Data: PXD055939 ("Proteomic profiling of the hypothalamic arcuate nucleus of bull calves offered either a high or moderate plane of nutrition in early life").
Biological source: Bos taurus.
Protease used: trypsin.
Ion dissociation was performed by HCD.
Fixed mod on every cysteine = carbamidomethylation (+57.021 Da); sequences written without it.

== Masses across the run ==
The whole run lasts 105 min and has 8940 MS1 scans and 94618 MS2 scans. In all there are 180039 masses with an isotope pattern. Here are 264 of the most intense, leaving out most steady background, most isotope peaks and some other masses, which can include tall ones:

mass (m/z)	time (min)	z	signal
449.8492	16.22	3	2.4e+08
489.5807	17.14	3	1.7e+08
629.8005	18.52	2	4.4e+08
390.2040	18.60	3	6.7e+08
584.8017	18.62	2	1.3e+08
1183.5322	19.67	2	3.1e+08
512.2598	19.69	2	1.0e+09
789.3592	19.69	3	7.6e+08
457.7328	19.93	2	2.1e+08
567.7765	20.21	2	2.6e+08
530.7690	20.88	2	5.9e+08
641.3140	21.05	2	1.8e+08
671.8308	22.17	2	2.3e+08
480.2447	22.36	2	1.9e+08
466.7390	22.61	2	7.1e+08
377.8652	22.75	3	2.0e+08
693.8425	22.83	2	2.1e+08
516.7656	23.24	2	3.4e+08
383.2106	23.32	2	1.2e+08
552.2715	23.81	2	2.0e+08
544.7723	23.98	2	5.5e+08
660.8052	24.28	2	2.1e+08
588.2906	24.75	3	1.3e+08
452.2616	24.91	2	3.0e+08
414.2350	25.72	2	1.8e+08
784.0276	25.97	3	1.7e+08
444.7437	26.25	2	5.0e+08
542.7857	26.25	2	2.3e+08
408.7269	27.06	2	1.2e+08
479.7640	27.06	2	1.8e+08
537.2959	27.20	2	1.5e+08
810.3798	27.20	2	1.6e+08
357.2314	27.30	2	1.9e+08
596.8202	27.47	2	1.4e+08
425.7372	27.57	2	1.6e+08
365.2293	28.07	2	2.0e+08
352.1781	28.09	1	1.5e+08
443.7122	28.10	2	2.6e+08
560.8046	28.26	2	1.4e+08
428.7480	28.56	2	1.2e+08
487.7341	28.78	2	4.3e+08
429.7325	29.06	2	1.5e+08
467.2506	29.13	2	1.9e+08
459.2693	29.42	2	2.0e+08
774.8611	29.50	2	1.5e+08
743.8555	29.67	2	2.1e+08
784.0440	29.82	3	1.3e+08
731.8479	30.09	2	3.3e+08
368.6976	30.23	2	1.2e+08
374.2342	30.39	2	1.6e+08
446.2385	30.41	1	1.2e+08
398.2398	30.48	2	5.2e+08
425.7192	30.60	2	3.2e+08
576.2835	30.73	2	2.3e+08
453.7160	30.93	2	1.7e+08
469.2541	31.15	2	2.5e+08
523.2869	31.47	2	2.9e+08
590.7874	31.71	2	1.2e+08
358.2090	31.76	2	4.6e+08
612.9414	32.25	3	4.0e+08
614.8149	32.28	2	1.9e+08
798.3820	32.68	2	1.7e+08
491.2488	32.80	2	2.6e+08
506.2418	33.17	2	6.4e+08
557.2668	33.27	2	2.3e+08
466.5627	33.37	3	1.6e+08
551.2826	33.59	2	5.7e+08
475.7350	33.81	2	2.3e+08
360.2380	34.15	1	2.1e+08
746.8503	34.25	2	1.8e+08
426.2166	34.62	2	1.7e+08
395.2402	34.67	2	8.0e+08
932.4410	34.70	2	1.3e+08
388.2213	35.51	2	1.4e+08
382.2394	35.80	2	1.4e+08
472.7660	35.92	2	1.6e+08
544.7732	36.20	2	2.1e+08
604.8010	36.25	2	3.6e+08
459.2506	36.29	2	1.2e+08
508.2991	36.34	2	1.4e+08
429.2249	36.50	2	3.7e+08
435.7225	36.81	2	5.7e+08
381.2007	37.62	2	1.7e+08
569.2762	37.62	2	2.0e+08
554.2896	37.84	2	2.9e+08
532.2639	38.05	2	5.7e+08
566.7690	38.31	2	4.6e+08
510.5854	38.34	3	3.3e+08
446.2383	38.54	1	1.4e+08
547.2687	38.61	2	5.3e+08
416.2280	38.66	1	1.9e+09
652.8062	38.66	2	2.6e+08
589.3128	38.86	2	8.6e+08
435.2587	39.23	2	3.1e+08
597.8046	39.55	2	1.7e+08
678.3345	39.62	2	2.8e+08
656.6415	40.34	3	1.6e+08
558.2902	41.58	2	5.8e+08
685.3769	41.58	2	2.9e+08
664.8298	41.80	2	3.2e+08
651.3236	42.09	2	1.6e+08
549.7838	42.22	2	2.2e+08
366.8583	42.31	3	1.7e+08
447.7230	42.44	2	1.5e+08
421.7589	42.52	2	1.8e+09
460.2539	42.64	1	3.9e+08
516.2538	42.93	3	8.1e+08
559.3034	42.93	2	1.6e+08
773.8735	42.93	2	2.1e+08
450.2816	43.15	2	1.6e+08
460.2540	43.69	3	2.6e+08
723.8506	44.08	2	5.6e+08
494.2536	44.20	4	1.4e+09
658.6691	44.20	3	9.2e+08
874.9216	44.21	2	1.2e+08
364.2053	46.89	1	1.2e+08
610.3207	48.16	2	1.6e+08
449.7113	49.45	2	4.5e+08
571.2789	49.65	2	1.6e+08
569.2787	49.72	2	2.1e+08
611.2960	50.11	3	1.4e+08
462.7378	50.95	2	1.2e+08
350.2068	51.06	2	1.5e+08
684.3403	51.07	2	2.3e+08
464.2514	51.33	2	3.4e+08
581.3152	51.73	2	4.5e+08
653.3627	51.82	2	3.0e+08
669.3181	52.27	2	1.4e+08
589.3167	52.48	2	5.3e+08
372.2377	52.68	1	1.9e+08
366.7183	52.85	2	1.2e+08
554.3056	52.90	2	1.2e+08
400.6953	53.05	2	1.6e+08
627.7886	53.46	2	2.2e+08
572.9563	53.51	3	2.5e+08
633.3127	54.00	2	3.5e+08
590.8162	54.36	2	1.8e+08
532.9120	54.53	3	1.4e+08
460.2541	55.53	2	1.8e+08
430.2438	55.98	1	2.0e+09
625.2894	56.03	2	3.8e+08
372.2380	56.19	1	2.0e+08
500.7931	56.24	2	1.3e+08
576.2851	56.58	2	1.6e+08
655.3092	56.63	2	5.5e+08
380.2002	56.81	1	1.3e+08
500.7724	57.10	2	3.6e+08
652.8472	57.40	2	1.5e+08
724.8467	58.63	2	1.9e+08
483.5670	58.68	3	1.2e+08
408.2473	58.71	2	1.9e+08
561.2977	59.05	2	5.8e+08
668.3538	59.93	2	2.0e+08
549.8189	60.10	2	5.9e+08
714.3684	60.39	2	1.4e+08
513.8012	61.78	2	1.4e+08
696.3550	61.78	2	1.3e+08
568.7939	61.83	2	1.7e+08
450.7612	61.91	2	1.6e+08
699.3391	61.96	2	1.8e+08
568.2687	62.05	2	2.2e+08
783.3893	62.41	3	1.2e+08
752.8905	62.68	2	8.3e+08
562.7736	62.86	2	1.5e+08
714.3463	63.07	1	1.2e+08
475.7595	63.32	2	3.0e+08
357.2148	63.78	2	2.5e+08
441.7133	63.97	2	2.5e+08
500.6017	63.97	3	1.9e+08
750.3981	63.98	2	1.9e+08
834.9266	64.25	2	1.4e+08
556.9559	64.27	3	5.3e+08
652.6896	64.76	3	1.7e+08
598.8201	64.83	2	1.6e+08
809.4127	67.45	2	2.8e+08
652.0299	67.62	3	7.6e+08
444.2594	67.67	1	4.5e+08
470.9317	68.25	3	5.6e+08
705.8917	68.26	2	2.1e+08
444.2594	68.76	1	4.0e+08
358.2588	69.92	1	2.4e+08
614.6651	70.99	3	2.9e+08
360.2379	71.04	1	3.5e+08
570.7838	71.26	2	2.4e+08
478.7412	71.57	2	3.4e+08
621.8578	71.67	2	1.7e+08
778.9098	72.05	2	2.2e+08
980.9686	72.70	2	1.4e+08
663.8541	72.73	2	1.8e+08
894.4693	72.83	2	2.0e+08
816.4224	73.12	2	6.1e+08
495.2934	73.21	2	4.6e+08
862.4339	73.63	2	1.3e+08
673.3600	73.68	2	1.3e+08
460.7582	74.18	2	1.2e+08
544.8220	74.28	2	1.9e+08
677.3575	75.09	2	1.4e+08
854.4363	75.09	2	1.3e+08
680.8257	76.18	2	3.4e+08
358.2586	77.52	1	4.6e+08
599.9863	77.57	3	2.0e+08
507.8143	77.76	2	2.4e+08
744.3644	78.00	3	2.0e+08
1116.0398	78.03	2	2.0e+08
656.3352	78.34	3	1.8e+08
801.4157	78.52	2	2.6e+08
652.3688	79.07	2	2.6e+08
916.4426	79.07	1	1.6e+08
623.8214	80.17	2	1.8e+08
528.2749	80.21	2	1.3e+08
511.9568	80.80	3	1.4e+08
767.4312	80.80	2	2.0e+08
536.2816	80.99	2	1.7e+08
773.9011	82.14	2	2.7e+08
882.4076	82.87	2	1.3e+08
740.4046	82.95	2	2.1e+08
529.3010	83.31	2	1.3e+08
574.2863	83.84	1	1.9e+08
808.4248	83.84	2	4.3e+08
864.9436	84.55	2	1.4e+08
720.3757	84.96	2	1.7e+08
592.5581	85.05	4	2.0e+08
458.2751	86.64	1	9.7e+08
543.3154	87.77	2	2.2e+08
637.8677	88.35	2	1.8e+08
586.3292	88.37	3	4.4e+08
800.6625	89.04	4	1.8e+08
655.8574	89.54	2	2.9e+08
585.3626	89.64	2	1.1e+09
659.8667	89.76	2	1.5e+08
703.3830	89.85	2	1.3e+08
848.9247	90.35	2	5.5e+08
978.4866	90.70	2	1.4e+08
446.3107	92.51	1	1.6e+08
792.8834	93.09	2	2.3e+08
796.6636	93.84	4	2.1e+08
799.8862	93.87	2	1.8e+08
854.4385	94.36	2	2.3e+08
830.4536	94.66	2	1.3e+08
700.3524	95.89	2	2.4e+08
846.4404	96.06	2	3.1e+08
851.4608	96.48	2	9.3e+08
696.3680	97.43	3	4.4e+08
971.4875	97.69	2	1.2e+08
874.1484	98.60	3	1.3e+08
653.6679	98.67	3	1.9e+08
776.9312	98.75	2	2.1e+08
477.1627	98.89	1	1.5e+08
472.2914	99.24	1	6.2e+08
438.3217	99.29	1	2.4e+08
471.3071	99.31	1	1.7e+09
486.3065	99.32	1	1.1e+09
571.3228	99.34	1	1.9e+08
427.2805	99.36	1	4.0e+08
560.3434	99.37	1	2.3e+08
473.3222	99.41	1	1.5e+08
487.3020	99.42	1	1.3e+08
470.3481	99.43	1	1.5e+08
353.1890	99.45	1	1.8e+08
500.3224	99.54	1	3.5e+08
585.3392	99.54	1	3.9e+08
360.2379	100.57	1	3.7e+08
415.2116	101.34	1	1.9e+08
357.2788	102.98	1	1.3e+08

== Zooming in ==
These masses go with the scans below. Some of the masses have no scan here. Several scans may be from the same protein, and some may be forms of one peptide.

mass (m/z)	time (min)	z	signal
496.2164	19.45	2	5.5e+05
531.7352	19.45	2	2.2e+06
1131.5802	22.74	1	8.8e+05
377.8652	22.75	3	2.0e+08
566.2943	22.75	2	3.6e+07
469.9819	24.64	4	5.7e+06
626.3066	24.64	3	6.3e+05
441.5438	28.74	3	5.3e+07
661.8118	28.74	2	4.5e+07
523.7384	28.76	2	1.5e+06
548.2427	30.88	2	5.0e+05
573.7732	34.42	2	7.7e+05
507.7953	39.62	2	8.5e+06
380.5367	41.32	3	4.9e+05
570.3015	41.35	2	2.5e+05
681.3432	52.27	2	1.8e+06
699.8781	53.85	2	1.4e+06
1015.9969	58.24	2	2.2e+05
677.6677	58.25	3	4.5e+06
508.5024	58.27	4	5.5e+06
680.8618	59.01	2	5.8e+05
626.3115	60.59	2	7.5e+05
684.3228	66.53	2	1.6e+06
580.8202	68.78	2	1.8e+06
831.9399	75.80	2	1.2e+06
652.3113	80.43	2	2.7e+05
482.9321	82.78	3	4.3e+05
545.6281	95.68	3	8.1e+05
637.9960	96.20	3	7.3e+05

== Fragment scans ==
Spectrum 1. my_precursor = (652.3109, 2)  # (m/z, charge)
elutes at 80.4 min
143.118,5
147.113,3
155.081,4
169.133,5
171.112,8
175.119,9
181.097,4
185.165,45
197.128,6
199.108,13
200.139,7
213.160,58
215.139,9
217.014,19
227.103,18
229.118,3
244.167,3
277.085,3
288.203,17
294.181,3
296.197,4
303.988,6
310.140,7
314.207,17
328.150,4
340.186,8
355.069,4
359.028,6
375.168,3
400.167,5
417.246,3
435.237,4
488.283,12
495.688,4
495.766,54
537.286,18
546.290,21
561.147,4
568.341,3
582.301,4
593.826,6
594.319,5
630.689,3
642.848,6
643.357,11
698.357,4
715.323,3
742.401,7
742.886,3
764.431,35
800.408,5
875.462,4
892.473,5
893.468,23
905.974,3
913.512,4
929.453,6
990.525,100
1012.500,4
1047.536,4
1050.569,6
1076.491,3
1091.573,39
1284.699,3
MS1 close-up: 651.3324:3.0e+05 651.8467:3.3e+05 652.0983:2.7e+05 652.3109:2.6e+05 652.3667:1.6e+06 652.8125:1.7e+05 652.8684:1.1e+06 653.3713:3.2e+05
Call: NLM[Oxidation]EFAFPYR (confidence 90%)
Source protein: Retrotransposon-like protein 1 (RTL1, Q52QI2)
Explained peaks: 175.119 [y1] | 435.237 [y3] | 582.301 [y4] | 800.408 [y6] | 929.453 [y7] | 1076.491 [y8] | 375.168 [b3] | 200.139 [a2]
Likely interfering peptide: VLTPELYAELR, charge 2, m/z 652.37; its peaks: 213.160 [b2] | 288.203 [y2] | 314.207 [b3] | 417.246 [y3] | 488.283 [y4] | 764.431 [y6] | 893.468 [y7] | 990.525 [y8] | 1091.573 [y9]

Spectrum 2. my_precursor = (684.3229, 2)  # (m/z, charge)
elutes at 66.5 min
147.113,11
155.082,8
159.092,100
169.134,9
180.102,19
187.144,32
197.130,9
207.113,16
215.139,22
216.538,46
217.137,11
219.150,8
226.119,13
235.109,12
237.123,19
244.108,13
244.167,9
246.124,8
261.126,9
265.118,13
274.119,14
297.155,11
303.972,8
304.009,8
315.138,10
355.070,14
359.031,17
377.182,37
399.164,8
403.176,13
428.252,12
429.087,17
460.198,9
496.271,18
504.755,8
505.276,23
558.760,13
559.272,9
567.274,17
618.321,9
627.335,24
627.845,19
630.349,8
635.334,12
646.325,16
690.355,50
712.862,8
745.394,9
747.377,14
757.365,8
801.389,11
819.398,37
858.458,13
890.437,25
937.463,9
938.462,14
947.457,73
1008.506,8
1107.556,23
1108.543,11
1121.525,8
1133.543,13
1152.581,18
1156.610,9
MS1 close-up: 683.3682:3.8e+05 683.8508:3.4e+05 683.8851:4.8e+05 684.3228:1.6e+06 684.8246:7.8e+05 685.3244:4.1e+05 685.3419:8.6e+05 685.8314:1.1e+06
Call: FSWGAEGQKPGFG (confidence 99%)
Source protein: Myelin basic protein (MBP, P02687)
Explained peaks: 377.182 [y4] | 505.276 [y5] | 690.355 [y7] | 819.398 [y8] | 890.437 [y9] | 947.457 [y10] | 1133.543 [y11] | 567.274 [y11 2+] | 235.109 [b2] | 801.389 [y8-H2O] | 558.760 [y11-NH3 2+] | 403.176 [b3-H2O] | 460.198 [b4-H2O] | 207.113 [a2] | 155.082 [internal PG] | 244.108 [internal WG] | 246.124 [internal SW-CO] | 274.119 [internal SW] | 159.092 [imm W]

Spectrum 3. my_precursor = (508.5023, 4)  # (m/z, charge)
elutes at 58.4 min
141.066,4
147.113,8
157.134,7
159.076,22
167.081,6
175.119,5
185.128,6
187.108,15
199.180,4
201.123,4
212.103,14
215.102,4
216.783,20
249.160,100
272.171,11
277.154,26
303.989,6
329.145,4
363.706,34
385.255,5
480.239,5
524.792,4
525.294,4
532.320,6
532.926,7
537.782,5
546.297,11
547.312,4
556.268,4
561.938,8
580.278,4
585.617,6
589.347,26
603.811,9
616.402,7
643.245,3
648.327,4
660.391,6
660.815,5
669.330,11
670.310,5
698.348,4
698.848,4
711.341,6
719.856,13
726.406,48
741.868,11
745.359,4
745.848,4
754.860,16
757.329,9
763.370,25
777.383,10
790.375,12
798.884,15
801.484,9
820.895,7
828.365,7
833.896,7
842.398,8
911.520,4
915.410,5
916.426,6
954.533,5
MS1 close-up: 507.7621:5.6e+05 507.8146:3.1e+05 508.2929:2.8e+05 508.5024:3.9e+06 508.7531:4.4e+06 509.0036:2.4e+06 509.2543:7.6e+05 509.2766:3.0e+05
Call: YLASASTMDHAR[Deamidated]HGFLPR (confidence 90%)
Source protein: Myelin basic protein (MBP, P02687)
Explained peaks: 175.119 [y1] | 272.171 [y2] | 385.255 [y3] | 532.320 [y4] | 589.347 [y5] | 726.406 [y6] | 363.706 [y6 2+] | 954.533 [y8] | 546.297 [y9 2+] | 603.811 [y10 2+] | 669.330 [y11 2+] | 719.856 [y12 2+] | 480.239 [y12 3+] | 763.370 [y13 2+] | 798.884 [y14 2+] | 532.926 [y14 3+] | 842.398 [y15 2+] | 561.938 [y15 3+] | 585.617 [y16 3+] | 277.154 [b2] | 537.782 [y9-NH3 2+] | 660.815 [y11-NH3 2+] | 711.341 [y12-NH3 2+] | 754.860 [y13-NH3 2+] | 790.375 [y14-NH3 2+] | 833.896 [y15-NH3 2+] | 249.160 [a2] | 141.066 [internal AS-H2O] | 157.134 [internal LA-CO] | 159.076 [internal AS] | 185.128 [internal LA]

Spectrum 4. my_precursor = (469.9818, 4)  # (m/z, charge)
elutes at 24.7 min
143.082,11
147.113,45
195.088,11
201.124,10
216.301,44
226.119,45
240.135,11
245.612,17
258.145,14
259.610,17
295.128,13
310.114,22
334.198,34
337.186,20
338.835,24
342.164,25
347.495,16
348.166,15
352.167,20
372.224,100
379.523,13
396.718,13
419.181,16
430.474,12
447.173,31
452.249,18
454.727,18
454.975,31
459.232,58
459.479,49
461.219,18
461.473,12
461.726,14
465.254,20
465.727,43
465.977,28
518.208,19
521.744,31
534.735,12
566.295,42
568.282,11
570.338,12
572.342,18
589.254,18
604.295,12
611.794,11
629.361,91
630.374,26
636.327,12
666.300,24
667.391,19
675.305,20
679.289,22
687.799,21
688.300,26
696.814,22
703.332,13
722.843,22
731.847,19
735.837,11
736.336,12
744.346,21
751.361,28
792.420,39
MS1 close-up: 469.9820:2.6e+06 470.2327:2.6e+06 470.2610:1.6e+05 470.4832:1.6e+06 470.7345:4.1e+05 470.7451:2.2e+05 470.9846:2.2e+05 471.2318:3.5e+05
Call: DGHHAAR[Deamidated]TTHYGSLPQK (confidence 90%)
Source protein: Myelin basic protein (MBP, P02687)
Explained peaks: 147.113 [y1] | 372.224 [y3] | 572.342 [y5] | 629.361 [y6] | 792.420 [y7] | 396.718 [y7 2+] | 465.254 [y8 2+] | 566.295 [y10 2+] | 310.114 [b3] | 447.173 [b4] | 518.208 [b5] | 259.610 [b5 2+] | 589.254 [b6] | 295.128 [b6 2+] | 696.814 [b13 2+] | 258.145 [y2-NH3] | 636.327 [y11-NH3 2+] | 534.735 [b10-NH3 2+] | 687.799 [b13-H2O 2+] | 688.300 [b13-NH3 2+] | 744.346 [b14-H2O 2+] | 419.181 [a4] | 465.727 [parent-NH3 4+] | 143.082 [internal AA] | 195.088 [internal GH] | 201.124 [internal SL] | 226.119 [internal PQ] | 465.977 [parent-NH3 4+ isotope]

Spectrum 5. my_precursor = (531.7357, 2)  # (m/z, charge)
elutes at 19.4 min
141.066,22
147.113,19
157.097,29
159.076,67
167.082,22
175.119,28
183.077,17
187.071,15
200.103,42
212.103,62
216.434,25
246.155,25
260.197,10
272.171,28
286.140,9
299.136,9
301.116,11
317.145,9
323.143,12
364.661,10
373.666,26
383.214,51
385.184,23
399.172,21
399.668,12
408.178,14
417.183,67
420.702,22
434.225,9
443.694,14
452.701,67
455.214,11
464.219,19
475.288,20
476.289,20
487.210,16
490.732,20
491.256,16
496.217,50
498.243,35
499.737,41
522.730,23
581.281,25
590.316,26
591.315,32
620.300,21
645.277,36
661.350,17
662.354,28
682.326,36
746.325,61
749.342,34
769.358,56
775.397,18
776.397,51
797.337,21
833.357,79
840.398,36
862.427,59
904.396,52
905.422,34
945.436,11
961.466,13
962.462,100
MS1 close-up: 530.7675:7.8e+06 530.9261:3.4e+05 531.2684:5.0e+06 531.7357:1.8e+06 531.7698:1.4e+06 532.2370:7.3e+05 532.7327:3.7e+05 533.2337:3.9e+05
Call: ASASTM[Oxidation]DHAR (confidence 99%)
Source protein: Myelin basic protein (MBP, P02687)
Explained peaks: 175.119 [y1] | 246.155 [y2] | 383.214 [y3] | 498.243 [y4] | 645.277 [y5] | 323.143 [y5 2+] | 746.325 [y6] | 373.666 [y6 2+] | 833.357 [y7] | 417.183 [y7 2+] | 904.396 [y8] | 452.701 [y8 2+] | 496.217 [y9 2+] | 159.076 [b2] | 317.145 [b4] | 581.281 [y5-CH4SO] | 682.326 [y6-CH4SO] | 364.661 [y6-H2O 2+] | 769.358 [y7-CH4SO] | 385.184 [y7-CH4SO 2+] | 408.178 [y7-H2O 2+] | 840.398 [y8-CH4SO] | 420.702 [y8-CH4SO 2+] | 443.694 [y8-H2O 2+] | 464.219 [y9-CH4SO 2+] | 487.210 [y9-H2O 2+] | 141.066 [b2-H2O] | 212.103 [b3-H2O] | 299.136 [b4-H2O] | 499.737 [parent-CH4SO 2+] | 522.730 [parent-H2O 2+]

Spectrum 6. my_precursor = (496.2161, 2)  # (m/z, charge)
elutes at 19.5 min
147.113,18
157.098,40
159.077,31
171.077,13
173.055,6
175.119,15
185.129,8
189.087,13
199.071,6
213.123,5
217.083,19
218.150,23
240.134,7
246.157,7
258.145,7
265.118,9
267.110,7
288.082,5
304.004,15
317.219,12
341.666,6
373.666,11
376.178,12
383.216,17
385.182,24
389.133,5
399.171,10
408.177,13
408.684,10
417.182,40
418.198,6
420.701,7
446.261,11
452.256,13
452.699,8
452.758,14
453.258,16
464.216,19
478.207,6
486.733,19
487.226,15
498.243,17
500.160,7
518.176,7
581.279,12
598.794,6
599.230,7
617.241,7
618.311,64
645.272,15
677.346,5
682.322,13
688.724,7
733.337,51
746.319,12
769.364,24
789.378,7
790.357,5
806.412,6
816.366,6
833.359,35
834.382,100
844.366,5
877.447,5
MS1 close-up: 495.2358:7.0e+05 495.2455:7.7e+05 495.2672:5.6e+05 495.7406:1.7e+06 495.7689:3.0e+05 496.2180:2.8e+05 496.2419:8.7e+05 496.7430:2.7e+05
Relative to scan 5, the neutral mass is about 71.04 Da lighter. The two peak together, so the shorter may have broken off the longer in the ion source. Recurring here: scan 5's y3, y4, y5, y6, y6 2+, y7, y7 2+ and y8 2+.
Call: SASTM[Oxidation]DHAR (confidence 99%)
Source protein: Myelin basic protein (MBP, P02687)
Explained peaks: 175.119 [y1] | 246.157 [y2] | 383.216 [y3] | 498.243 [y4] | 645.272 [y5] | 746.319 [y6] | 373.666 [y6 2+] | 833.359 [y7] | 417.182 [y7 2+] | 452.699 [y8 2+] | 159.077 [b2] | 581.279 [y5-CH4SO] | 682.322 [y6-CH4SO] | 341.666 [y6-CH4SO 2+] | 769.364 [y7-CH4SO] | 385.182 [y7-CH4SO 2+] | 408.177 [y7-H2O 2+] | 420.701 [y8-CH4SO 2+] | 464.216 [parent-CH4SO 2+]

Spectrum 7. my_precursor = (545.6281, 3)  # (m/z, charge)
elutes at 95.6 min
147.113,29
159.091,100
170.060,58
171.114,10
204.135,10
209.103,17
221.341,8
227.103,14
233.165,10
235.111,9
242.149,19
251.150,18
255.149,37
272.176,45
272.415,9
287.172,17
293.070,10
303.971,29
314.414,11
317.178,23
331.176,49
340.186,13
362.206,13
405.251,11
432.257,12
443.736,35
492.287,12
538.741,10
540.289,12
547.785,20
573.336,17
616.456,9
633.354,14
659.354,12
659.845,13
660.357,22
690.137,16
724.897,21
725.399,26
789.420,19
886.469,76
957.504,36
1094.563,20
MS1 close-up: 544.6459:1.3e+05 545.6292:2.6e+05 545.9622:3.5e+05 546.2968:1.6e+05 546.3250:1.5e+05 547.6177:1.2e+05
Call: WLQLHAPEIDWVK (confidence 99%)
Source protein: Retrotransposon-like protein 1 (RTL1, Q52QI2)
Explained peaks: 147.113 [y1] | 432.257 [y3] | 789.420 [y6] | 886.469 [y7] | 443.736 [y7 2+] | 957.504 [y8] | 1094.563 [y9] | 547.785 [y9 2+] | 724.897 [y12 2+] | 659.354 [y11-H2O 2+] | 659.845 [y11-NH3 2+] | 660.357 [b5-H2O] | 331.176 [b5-NH3 2+] | 272.176 [a2] | 209.103 [internal HA] | 227.103 [internal PE] | 242.149 [internal LQ] | 251.150 [internal LH] | 340.186 [internal PEI] | 159.091 [imm W] | 725.399 [y12 2+ isotope]

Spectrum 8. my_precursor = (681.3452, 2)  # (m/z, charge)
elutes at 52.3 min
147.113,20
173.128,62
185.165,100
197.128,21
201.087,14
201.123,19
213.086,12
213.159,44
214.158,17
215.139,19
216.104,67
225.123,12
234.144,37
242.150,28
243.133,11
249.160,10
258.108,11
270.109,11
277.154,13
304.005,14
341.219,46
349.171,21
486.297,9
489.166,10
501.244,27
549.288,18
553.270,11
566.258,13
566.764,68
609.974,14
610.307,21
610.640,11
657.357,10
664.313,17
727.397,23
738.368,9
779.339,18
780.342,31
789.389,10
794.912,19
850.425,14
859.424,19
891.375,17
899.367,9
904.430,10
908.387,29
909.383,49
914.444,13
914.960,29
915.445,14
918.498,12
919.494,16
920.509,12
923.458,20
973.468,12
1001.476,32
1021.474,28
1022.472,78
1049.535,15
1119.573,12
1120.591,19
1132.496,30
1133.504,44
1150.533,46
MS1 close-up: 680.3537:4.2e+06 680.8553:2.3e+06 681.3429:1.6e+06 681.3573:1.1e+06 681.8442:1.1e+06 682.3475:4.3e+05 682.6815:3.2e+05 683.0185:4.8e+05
Call: VIQLEDDSLDSK (confidence 99%)
Source protein: WD repeat-containing protein 44 (WDR44, Q9XSC3)
Explained peaks: 147.113 [y1] | 234.144 [y2] | 349.171 [y3] | 549.288 [y5] | 664.313 [y6] | 779.339 [y7] | 908.387 [y8] | 1021.474 [y9] | 213.159 [b2] | 341.219 [b3] | 1132.496 [y10-NH3] | 566.258 [y10-H2O 2+] | 185.165 [a2]

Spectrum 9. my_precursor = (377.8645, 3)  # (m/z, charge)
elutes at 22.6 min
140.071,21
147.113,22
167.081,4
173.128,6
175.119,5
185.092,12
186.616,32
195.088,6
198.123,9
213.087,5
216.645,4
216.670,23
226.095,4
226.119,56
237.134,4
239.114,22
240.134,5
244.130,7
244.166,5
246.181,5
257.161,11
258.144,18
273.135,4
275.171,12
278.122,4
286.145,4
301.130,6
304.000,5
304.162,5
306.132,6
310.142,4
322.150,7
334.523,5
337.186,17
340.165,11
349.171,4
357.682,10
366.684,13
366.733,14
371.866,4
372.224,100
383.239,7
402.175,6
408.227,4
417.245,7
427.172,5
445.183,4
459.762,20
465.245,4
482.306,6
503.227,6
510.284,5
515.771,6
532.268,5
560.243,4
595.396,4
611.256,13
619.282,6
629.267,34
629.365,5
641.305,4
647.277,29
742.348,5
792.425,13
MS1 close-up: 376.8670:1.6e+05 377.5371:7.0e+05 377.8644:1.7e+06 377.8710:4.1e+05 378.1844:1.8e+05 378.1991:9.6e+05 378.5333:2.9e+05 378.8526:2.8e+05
Relative to scan 4, the neutral mass is about 745.33 Da lighter. The peaks in common include scan 4's y1, y3, y6, y7 and y8 2+.
Call: TTHYGSLPQK (confidence 99%)
Source protein: Myelin basic protein (MBP, P02687)
Explained peaks: 147.113 [y1] | 275.171 [y2] | 372.224 [y3] | 186.616 [y3 2+] | 629.365 [y6] | 792.425 [y7] | 465.245 [y8 2+] | 515.771 [y9 2+] | 340.165 [b3] | 503.227 [b4] | 560.243 [b5] | 647.277 [b6] | 257.161 [y2-H2O] | 258.144 [y2-NH3] | 185.092 [b2-H2O] | 322.150 [b3-H2O] | 629.267 [b6-H2O] | 742.348 [b7-H2O] | 619.282 [a6] | 371.866 [parent-H2O 3+] | 198.123 [internal PQ-CO] | 226.119 [internal PQ] | 239.114 [internal TH] | 273.135 [internal HY-CO] | 301.130 [internal HY] | 402.175 [internal THY] | 445.183 [internal HYGS]

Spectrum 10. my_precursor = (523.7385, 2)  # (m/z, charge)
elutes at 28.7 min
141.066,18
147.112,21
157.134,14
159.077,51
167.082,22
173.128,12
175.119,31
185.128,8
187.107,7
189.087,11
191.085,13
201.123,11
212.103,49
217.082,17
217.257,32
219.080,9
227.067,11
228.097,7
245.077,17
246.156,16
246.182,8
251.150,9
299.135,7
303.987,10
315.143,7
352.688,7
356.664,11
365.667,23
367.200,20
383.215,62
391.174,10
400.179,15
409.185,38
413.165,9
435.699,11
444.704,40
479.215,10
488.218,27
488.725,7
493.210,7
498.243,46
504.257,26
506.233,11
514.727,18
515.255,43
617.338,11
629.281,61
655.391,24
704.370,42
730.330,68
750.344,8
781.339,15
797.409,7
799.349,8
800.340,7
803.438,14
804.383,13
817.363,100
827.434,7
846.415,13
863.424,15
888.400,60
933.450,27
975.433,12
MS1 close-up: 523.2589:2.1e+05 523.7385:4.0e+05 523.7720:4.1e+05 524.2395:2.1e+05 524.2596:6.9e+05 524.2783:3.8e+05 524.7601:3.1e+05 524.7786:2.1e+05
Against scan 5, the neutral mass is about 15.99 Da lighter. The peaks in common include scan 5's b2, y1, y2, y3 and y4. Shifted by that mass, divided by the ion's charge: that scan's y5 to 629.281, y5 2+ to 315.143, y6 to 730.330, y6 2+ to 365.667, y7 to 817.363.
Call: ASASTMDHAR (confidence 99%)
Source protein: Myelin basic protein (MBP, P02687)
Explained peaks: 175.119 [y1] | 246.156 [y2] | 383.215 [y3] | 498.243 [y4] | 629.281 [y5] | 315.143 [y5 2+] | 730.330 [y6] | 365.667 [y6 2+] | 817.363 [y7] | 409.185 [y7 2+] | 888.400 [y8] | 444.704 [y8 2+] | 975.433 [y9] | 488.218 [y9 2+] | 159.077 [b2] | 356.664 [y6-H2O 2+] | 799.349 [y7-H2O] | 800.340 [y7-NH3] | 435.699 [y8-H2O 2+] | 479.215 [y9-H2O 2+] | 141.066 [b2-H2O] | 212.103 [b3-H2O] | 299.135 [b4-H2O] | 400.179 [b5-H2O] | 189.087 [internal ST]

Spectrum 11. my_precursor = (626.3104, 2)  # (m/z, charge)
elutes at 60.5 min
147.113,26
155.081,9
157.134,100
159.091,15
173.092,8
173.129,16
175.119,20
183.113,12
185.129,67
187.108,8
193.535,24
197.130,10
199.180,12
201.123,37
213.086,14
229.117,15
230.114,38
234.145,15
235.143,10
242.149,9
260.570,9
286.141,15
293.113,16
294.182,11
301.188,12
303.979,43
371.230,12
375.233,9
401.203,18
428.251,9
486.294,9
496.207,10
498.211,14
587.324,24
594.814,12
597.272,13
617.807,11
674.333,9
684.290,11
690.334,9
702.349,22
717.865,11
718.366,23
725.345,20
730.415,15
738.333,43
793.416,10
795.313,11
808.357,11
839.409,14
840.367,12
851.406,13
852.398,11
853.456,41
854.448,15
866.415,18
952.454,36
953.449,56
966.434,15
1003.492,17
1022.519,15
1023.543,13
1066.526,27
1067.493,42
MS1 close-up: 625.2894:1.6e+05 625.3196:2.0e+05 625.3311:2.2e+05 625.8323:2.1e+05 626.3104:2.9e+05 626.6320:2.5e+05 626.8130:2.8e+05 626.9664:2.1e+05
Call: AITDIIEM[Oxidation]DSK (confidence 99%)
Source protein: Rab5 GDP/GTP exchange factor (RABGEF1, O18973)
Explained peaks: 147.113 [y1] | 234.145 [y2] | 496.207 [y4] | 738.333 [y6] | 1067.493 [y9] | 185.129 [b2] | 401.203 [b4] | 674.333 [y6-CH4SO] | 1003.492 [y9-CH4SO] | 157.134 [a2]
Likely interfering peptide: EAENPREVLDQVCYR, charge 3, m/z 626.63; its peaks: 175.119 [y1] | 498.211 [y3] | 725.345 [y5] | 840.367 [y6] | 953.449 [y7]

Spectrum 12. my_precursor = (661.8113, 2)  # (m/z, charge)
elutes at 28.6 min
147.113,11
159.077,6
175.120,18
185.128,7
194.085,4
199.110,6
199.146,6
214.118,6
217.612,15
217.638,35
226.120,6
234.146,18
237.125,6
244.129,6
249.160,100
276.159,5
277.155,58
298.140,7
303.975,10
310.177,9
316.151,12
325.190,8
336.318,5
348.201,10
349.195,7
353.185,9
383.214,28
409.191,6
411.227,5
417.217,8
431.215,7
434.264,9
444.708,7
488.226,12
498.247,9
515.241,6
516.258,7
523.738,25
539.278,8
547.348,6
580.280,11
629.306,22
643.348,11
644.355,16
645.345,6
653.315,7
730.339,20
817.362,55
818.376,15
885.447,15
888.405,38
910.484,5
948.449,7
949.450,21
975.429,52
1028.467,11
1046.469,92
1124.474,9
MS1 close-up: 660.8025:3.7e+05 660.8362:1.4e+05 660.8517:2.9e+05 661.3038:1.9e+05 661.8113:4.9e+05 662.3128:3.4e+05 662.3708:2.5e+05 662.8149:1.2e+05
Compared with scan 10, this peptide measures about 276.15 Da heavier. The two peak together, so the shorter may have broken off the longer in the ion source. Shared peaks include that scan's y4, y6, y7, y7 2+, y8, y8 2+, y9 and y9 2+.
Call: YLASASTMDHAR (confidence 99%)
Source protein: Myelin basic protein (MBP, P02687)
Explained peaks: 175.120 [y1] | 383.214 [y3] | 498.247 [y4] | 730.339 [y6] | 817.362 [y7] | 409.191 [y7 2+] | 888.405 [y8] | 444.708 [y8 2+] | 975.429 [y9] | 488.226 [y9 2+] | 1046.469 [y10] | 523.738 [y10 2+] | 580.280 [y11 2+] | 277.155 [b2] | 1028.467 [y10-H2O] | 417.217 [b4-H2O] | 249.160 [a2] | 159.077 [internal AS] | 185.128 [internal LA]

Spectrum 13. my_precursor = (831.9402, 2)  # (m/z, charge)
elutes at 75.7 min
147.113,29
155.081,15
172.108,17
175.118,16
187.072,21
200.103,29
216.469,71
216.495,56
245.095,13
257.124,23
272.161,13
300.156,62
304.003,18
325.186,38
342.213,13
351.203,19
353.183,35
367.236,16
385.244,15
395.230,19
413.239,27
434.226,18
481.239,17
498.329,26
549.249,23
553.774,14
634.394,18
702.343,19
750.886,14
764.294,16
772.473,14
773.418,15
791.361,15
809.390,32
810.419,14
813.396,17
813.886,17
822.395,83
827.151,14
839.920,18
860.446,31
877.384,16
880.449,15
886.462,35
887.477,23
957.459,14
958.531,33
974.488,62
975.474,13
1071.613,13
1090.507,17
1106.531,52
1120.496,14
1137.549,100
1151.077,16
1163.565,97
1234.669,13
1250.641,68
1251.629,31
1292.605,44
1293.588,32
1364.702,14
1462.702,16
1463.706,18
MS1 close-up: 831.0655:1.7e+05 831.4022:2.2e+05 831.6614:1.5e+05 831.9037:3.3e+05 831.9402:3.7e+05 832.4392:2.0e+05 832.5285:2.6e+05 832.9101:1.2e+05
Call: EGLLLYNSENNVGLK (confidence 99%)
Source protein: Tetraspanin (TSPAN9, A0A3Q1LXV0)
Explained peaks: 147.113 [y1] | 773.418 [y7] | 860.446 [y8] | 974.488 [y9] | 1137.549 [y10] | 1250.641 [y11] | 187.072 [b2] | 300.156 [b3] | 413.239 [b4] | 957.459 [y9-NH3] | 395.230 [b4-H2O] | 272.161 [a3] | 385.244 [a4]

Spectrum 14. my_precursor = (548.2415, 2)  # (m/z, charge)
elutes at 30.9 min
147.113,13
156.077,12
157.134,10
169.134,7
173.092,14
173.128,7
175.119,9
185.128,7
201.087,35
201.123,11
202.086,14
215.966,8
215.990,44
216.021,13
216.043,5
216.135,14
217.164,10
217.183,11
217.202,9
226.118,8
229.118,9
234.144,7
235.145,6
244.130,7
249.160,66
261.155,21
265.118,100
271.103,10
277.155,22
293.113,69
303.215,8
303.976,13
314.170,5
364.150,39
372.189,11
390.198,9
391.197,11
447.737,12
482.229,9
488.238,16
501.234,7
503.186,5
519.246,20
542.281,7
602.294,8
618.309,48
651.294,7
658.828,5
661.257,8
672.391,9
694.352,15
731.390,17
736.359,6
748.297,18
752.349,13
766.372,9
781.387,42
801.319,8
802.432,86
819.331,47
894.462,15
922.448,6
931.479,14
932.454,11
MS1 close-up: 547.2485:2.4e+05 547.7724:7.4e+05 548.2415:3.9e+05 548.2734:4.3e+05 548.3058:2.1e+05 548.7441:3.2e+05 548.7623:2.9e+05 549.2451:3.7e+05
Against scan 12, the neutral mass is about 227.14 Da lighter. Shared peaks include scan 12's b2. Shifted by that mass: that scan's y3 to 156.077 (y1 here), y4 to 271.103 (y2 here), y8 to 661.257 (y6 here), y9 to 748.297 (y7 here), y10 to 819.331 (y8 here).
Call: YLASASTMDH (confidence 99%)
Source protein: Myelin basic protein (MBP, P02687)
Explained peaks: 156.077 [y1] | 271.103 [y2] | 503.186 [y4] | 661.257 [y6] | 748.297 [y7] | 819.331 [y8] | 277.155 [b2] | 694.352 [b7] | 801.319 [y8-H2O] | 249.160 [a2]

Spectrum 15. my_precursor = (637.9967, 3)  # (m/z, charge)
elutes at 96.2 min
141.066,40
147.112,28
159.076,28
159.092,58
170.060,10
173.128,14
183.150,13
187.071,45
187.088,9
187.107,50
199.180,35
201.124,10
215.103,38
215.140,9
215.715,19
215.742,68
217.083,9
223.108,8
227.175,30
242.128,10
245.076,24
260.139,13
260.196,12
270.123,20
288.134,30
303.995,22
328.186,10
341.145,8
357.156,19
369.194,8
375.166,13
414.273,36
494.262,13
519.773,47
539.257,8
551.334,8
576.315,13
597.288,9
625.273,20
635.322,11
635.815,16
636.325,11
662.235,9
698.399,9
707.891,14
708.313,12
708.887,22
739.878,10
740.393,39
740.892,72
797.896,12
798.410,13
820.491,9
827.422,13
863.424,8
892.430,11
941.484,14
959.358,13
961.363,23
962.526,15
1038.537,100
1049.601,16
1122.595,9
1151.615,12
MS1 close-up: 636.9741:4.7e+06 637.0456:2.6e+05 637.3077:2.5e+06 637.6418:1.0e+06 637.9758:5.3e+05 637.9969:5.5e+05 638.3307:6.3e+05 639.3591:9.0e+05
Call: WTVSTWLPNEFHPGIK (confidence 99%)
Source protein: Retrotransposon-like protein 1 (RTL1, Q52QI2)
Explained peaks: 147.112 [y1] | 260.196 [y2] | 414.273 [y4] | 551.334 [y5] | 698.399 [y6] | 941.484 [y8] | 1038.537 [y9] | 519.773 [y9 2+] | 1151.615 [y10] | 576.315 [y10 2+] | 288.134 [b2] | 270.123 [b2-H2O] | 369.194 [b3-H2O] | 260.139 [a2] | 341.145 [internal PNE] | 357.156 [internal STW-H2O] | 375.166 [internal STW] | 625.273 [internal PNEFH] | 159.092 [imm W]

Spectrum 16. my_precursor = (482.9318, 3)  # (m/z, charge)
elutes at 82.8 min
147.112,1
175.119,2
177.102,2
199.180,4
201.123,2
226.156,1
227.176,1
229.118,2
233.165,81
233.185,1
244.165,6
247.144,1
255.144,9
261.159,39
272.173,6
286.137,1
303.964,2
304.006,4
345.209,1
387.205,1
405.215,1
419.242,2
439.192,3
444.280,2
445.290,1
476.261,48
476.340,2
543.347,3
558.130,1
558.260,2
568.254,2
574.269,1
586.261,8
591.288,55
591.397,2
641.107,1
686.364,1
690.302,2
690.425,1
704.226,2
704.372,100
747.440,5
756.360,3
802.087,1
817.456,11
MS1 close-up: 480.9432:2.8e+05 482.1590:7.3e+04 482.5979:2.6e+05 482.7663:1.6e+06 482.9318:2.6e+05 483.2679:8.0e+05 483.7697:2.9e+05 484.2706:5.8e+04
Call: HTAEFLGFVVTPK picked at isotope +1 (confidence 90%)
Source protein: Retrotransposon-like protein 1 (RTL1, Q52QI2)
Explained peaks: 147.112 [y1] | 244.165 [y2] | 345.209 [y3] | 444.280 [y4] | 543.347 [y5] | 747.440 [y7] | 439.192 [b4] | 586.261 [b5] | 756.360 [b7] | 226.156 [y2-H2O] | 568.254 [b5-H2O]

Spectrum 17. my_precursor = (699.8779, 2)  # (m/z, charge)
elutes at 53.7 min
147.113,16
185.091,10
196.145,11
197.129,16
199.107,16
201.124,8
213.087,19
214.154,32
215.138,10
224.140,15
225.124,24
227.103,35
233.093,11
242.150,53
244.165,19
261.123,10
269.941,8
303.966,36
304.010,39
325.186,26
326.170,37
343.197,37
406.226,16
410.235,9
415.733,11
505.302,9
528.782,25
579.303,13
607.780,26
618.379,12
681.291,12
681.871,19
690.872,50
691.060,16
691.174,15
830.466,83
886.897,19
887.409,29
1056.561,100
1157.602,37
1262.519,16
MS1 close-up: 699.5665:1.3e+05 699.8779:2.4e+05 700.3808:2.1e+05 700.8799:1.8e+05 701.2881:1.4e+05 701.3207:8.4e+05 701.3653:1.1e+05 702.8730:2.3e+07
Call: QLTPEPDIVASTK (confidence 99%)
Source protein: WD repeat-containing protein 44 (WDR44, Q9XSC3)
Explained peaks: 147.113 [y1] | 406.226 [y4] | 505.302 [y5] | 618.379 [y6] | 830.466 [y8] | 415.733 [y8 2+] | 1056.561 [y10] | 528.782 [y10 2+] | 1157.602 [y11] | 579.303 [y11 2+] | 242.150 [b2] | 343.197 [b3] | 224.140 [b2-H2O] | 225.124 [b2-NH3] | 325.186 [b3-H2O] | 326.170 [b3-NH3] | 214.154 [a2] | 690.872 [parent-H2O 2+] | 185.091 [internal PD-CO] | 197.129 [internal LT-H2O] | 199.107 [internal TP] | 213.087 [internal PD] | 215.138 [internal LT] | 227.103 [internal PE]

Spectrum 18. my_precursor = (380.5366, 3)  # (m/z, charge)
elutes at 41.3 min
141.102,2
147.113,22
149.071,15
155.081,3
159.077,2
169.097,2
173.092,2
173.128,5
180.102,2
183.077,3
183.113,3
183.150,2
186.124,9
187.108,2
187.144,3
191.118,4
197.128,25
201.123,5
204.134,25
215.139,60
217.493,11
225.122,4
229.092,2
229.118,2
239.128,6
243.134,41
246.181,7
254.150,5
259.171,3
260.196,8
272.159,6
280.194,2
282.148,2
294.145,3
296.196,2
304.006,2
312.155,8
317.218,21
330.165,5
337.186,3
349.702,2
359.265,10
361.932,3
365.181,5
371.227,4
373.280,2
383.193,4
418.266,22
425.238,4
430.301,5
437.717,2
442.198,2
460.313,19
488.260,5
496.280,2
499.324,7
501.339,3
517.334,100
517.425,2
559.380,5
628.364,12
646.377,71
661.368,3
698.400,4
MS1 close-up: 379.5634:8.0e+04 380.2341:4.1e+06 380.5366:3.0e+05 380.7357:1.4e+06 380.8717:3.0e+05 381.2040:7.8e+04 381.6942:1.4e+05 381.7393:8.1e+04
Call: [Gln->pyro-Glu]-QLGTDDPGLLK (confidence 90%)
Source protein: Tectonin beta-propeller repeat containing 2 (TECPR2, A0AAA9TKT9)
Explained peaks: 147.113 [y1] | 260.196 [y2] | 373.280 [y3] | 187.144 [y3 2+] | 430.301 [y4] | 225.122 [b2] | 282.148 [b3] | 383.193 [b4] | 365.181 [b4-H2O] | 197.128 [a2] | 254.150 [a3]

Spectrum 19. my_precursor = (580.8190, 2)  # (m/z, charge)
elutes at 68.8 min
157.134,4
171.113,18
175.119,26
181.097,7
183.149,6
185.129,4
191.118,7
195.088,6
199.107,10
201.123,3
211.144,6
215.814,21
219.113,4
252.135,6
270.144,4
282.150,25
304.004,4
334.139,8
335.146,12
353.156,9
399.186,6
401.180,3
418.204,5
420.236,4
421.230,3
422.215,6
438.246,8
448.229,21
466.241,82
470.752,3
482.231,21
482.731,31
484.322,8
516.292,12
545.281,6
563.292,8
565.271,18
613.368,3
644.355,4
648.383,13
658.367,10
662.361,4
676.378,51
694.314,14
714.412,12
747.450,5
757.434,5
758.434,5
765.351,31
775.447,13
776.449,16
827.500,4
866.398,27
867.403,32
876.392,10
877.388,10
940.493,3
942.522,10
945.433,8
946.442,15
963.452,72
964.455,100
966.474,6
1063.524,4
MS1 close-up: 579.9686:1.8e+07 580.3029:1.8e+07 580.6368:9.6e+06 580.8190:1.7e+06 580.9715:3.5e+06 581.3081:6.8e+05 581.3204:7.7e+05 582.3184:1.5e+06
Call: FADITEPLVR (confidence 90%)
Source protein: Retrotransposon-like protein 1 (RTL1, Q52QI2)
Explained peaks: 175.119 [y1] | 484.322 [y4] | 613.368 [y5] | 714.412 [y6] | 827.500 [y7] | 942.522 [y8] | 219.113 [b2] | 334.139 [b3] | 191.118 [a2]
Likely interfering peptide: HGGTIPIVPTAEFQDR, charge 3, m/z 579.97; its peaks: 195.088 [b2] | 353.156 [b4] | 418.204 [y3] | 466.241 [b5] | 563.292 [b6] | 565.271 [y4] | 676.378 [b7] | 694.314 [y5] | 765.351 [y6] | 775.447 [b8] | 866.398 [y7] | 963.452 [y8]

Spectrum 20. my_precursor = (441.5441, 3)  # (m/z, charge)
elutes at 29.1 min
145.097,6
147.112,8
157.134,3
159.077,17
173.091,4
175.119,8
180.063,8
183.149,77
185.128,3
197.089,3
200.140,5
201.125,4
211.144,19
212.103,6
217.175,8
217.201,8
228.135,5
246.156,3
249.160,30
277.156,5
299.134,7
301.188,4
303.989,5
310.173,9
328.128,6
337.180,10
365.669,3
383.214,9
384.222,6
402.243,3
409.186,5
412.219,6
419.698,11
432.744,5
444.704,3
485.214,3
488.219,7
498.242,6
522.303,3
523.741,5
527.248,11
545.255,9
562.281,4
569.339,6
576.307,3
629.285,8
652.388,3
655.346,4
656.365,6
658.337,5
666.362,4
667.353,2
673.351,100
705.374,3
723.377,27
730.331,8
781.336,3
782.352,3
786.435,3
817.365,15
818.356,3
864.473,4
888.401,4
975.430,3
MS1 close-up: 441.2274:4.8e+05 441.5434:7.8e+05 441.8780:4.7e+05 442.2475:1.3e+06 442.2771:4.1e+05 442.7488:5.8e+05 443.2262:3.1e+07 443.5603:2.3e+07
Same neutral mass as scan 12, at another charge. Shared peaks include scan 12's y6, y7, y7 2+, y8, y8 2+, y9, y9 2+ and y10 2+.
Call: YLASASTMDHAR (confidence 99%)
Source protein: Myelin basic protein (MBP, P02687)
Explained peaks: 175.119 [y1] | 246.156 [y2] | 383.214 [y3] | 498.242 [y4] | 629.285 [y5] | 730.331 [y6] | 365.669 [y6 2+] | 817.365 [y7] | 409.186 [y7 2+] | 888.401 [y8] | 444.704 [y8 2+] | 975.430 [y9] | 488.219 [y9 2+] | 523.741 [y10 2+] | 277.156 [b2] | 249.160 [a2]

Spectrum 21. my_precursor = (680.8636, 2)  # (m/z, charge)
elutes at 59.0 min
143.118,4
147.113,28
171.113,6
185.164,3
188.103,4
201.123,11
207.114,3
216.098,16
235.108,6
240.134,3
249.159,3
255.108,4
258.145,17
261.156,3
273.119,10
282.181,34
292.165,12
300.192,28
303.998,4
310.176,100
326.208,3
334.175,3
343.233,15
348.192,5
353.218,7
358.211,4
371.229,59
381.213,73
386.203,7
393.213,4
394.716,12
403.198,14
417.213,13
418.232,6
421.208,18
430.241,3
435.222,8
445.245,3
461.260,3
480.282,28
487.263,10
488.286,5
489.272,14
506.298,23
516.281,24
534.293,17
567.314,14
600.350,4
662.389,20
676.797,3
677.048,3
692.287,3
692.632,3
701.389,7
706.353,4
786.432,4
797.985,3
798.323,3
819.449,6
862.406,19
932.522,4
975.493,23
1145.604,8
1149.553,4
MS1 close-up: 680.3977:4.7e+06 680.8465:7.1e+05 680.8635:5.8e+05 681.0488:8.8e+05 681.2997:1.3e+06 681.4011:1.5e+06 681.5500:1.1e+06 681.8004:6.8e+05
Call: VAEEILM[Oxidation]NAINK (confidence 75%); alternatively NTGIICTIGPASR picked at isotope +1 (confidence 5%)
Different peptides fit this precursor.
Source protein: Retrotransposon-like protein 1 (RTL1, Q52QI2), if the peptide is right
Explained peaks for the leading candidate: 147.113 [y1] | 261.156 [y2] | 706.353 [y6] | 932.522 [y8] | 171.113 [b2] | 143.118 [a2]

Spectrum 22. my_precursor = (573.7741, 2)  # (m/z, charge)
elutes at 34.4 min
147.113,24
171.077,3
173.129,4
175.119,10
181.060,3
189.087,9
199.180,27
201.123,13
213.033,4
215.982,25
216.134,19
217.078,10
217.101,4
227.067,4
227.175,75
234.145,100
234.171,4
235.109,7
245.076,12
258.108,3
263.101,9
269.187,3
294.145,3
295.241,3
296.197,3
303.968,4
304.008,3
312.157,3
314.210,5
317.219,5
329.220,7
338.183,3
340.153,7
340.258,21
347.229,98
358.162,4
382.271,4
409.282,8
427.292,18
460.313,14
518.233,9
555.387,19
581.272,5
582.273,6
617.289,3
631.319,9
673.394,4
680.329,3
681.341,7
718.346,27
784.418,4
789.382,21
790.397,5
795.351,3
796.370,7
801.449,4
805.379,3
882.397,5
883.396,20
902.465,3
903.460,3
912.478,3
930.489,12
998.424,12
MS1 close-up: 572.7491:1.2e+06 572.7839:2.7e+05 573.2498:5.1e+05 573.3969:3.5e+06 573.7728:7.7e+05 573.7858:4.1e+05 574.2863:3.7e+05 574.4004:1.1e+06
Call: EDLASLNNDR (confidence 90%)
Source protein: Retrotransposon-like protein 1 (RTL1, Q52QI2)
Explained peaks: 175.119 [y1] | 518.233 [y4] | 631.319 [y5] | 718.346 [y6] | 789.382 [y7] | 902.465 [y8] | 245.076 [b2] | 358.162 [b3] | 227.067 [b2-H2O] | 340.153 [b3-H2O] | 217.078 [a2]

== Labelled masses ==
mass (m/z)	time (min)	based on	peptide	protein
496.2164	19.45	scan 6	SASTM[Oxidation]DHAR	MBP
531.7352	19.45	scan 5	ASASTM[Oxidation]DHAR	MBP
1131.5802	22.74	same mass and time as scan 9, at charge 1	TTHYGSLPQK	MBP
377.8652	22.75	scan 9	TTHYGSLPQK	MBP
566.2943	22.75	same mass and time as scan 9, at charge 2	TTHYGSLPQK	MBP
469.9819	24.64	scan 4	DGHHAAR[Deamidated]TTHYGSLPQK	MBP
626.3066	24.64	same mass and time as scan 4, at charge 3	DGHHAAR[Deamidated]TTHYGSLPQK	MBP
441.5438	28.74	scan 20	YLASASTMDHAR	MBP
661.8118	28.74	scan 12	YLASASTMDHAR	MBP
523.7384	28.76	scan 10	ASASTMDHAR	MBP
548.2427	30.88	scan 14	YLASASTMDH	MBP
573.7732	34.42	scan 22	EDLASLNNDR	RTL1
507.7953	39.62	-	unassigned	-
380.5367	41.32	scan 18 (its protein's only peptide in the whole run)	[Gln->pyro-Glu]-QLGTDDPGLLK	TECPR2 (rests on one peptide)
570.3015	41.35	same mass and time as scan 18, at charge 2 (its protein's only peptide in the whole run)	[Gln->pyro-Glu]-QLGTDDPGLLK	TECPR2 (rests on one peptide)
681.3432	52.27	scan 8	VIQLEDDSLDSK	WDR44
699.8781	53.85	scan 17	QLTPEPDIVASTK	WDR44
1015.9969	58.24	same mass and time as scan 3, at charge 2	YLASASTMDHAR[Deamidated]HGFLPR	MBP
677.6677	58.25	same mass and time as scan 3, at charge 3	YLASASTMDHAR[Deamidated]HGFLPR	MBP
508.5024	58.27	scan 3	YLASASTMDHAR[Deamidated]HGFLPR	MBP
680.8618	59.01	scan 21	VAEEILM[Oxidation]NAINK (uncertain)	RTL1, if the peptide is right
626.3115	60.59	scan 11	AITDIIEM[Oxidation]DSK	RABGEF1
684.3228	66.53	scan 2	FSWGAEGQKPGFG	MBP
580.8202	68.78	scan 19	FADITEPLVR	RTL1
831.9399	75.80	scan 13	EGLLLYNSENNVGLK	TSPAN9
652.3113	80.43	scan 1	NLM[Oxidation]EFAFPYR	RTL1
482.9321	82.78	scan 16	HTAEFLGFVVTPK picked at isotope +1	RTL1
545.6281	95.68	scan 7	WLQLHAPEIDWVK	RTL1
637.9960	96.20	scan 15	WTVSTWLPNEFHPGIK	RTL1

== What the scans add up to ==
- Scans 1, 7, 15, 16, 19 and 22: 6 peptides of Retrotransposon-like protein 1 (RTL1, Q52QI2). These scans cover residues 376-391, 494-506, 759-771, 797-806, 812-821 and 938-947 of its 1331 residues. Scan 21 may belong here too.
- Scans 2, 3, 4, 5, 6, 9, 10, 12, 14 and 20: 8 peptides of Myelin basic protein (MBP, P02687). These scans cover residues 12-29, 57-73 and 113-125 of its 169 residues.
- Scans 8 and 17: 2 peptides of WD repeat-containing protein 44 (WDR44, Q9XSC3). These scans cover residues 74-85 and 216-228 of its 912 residues.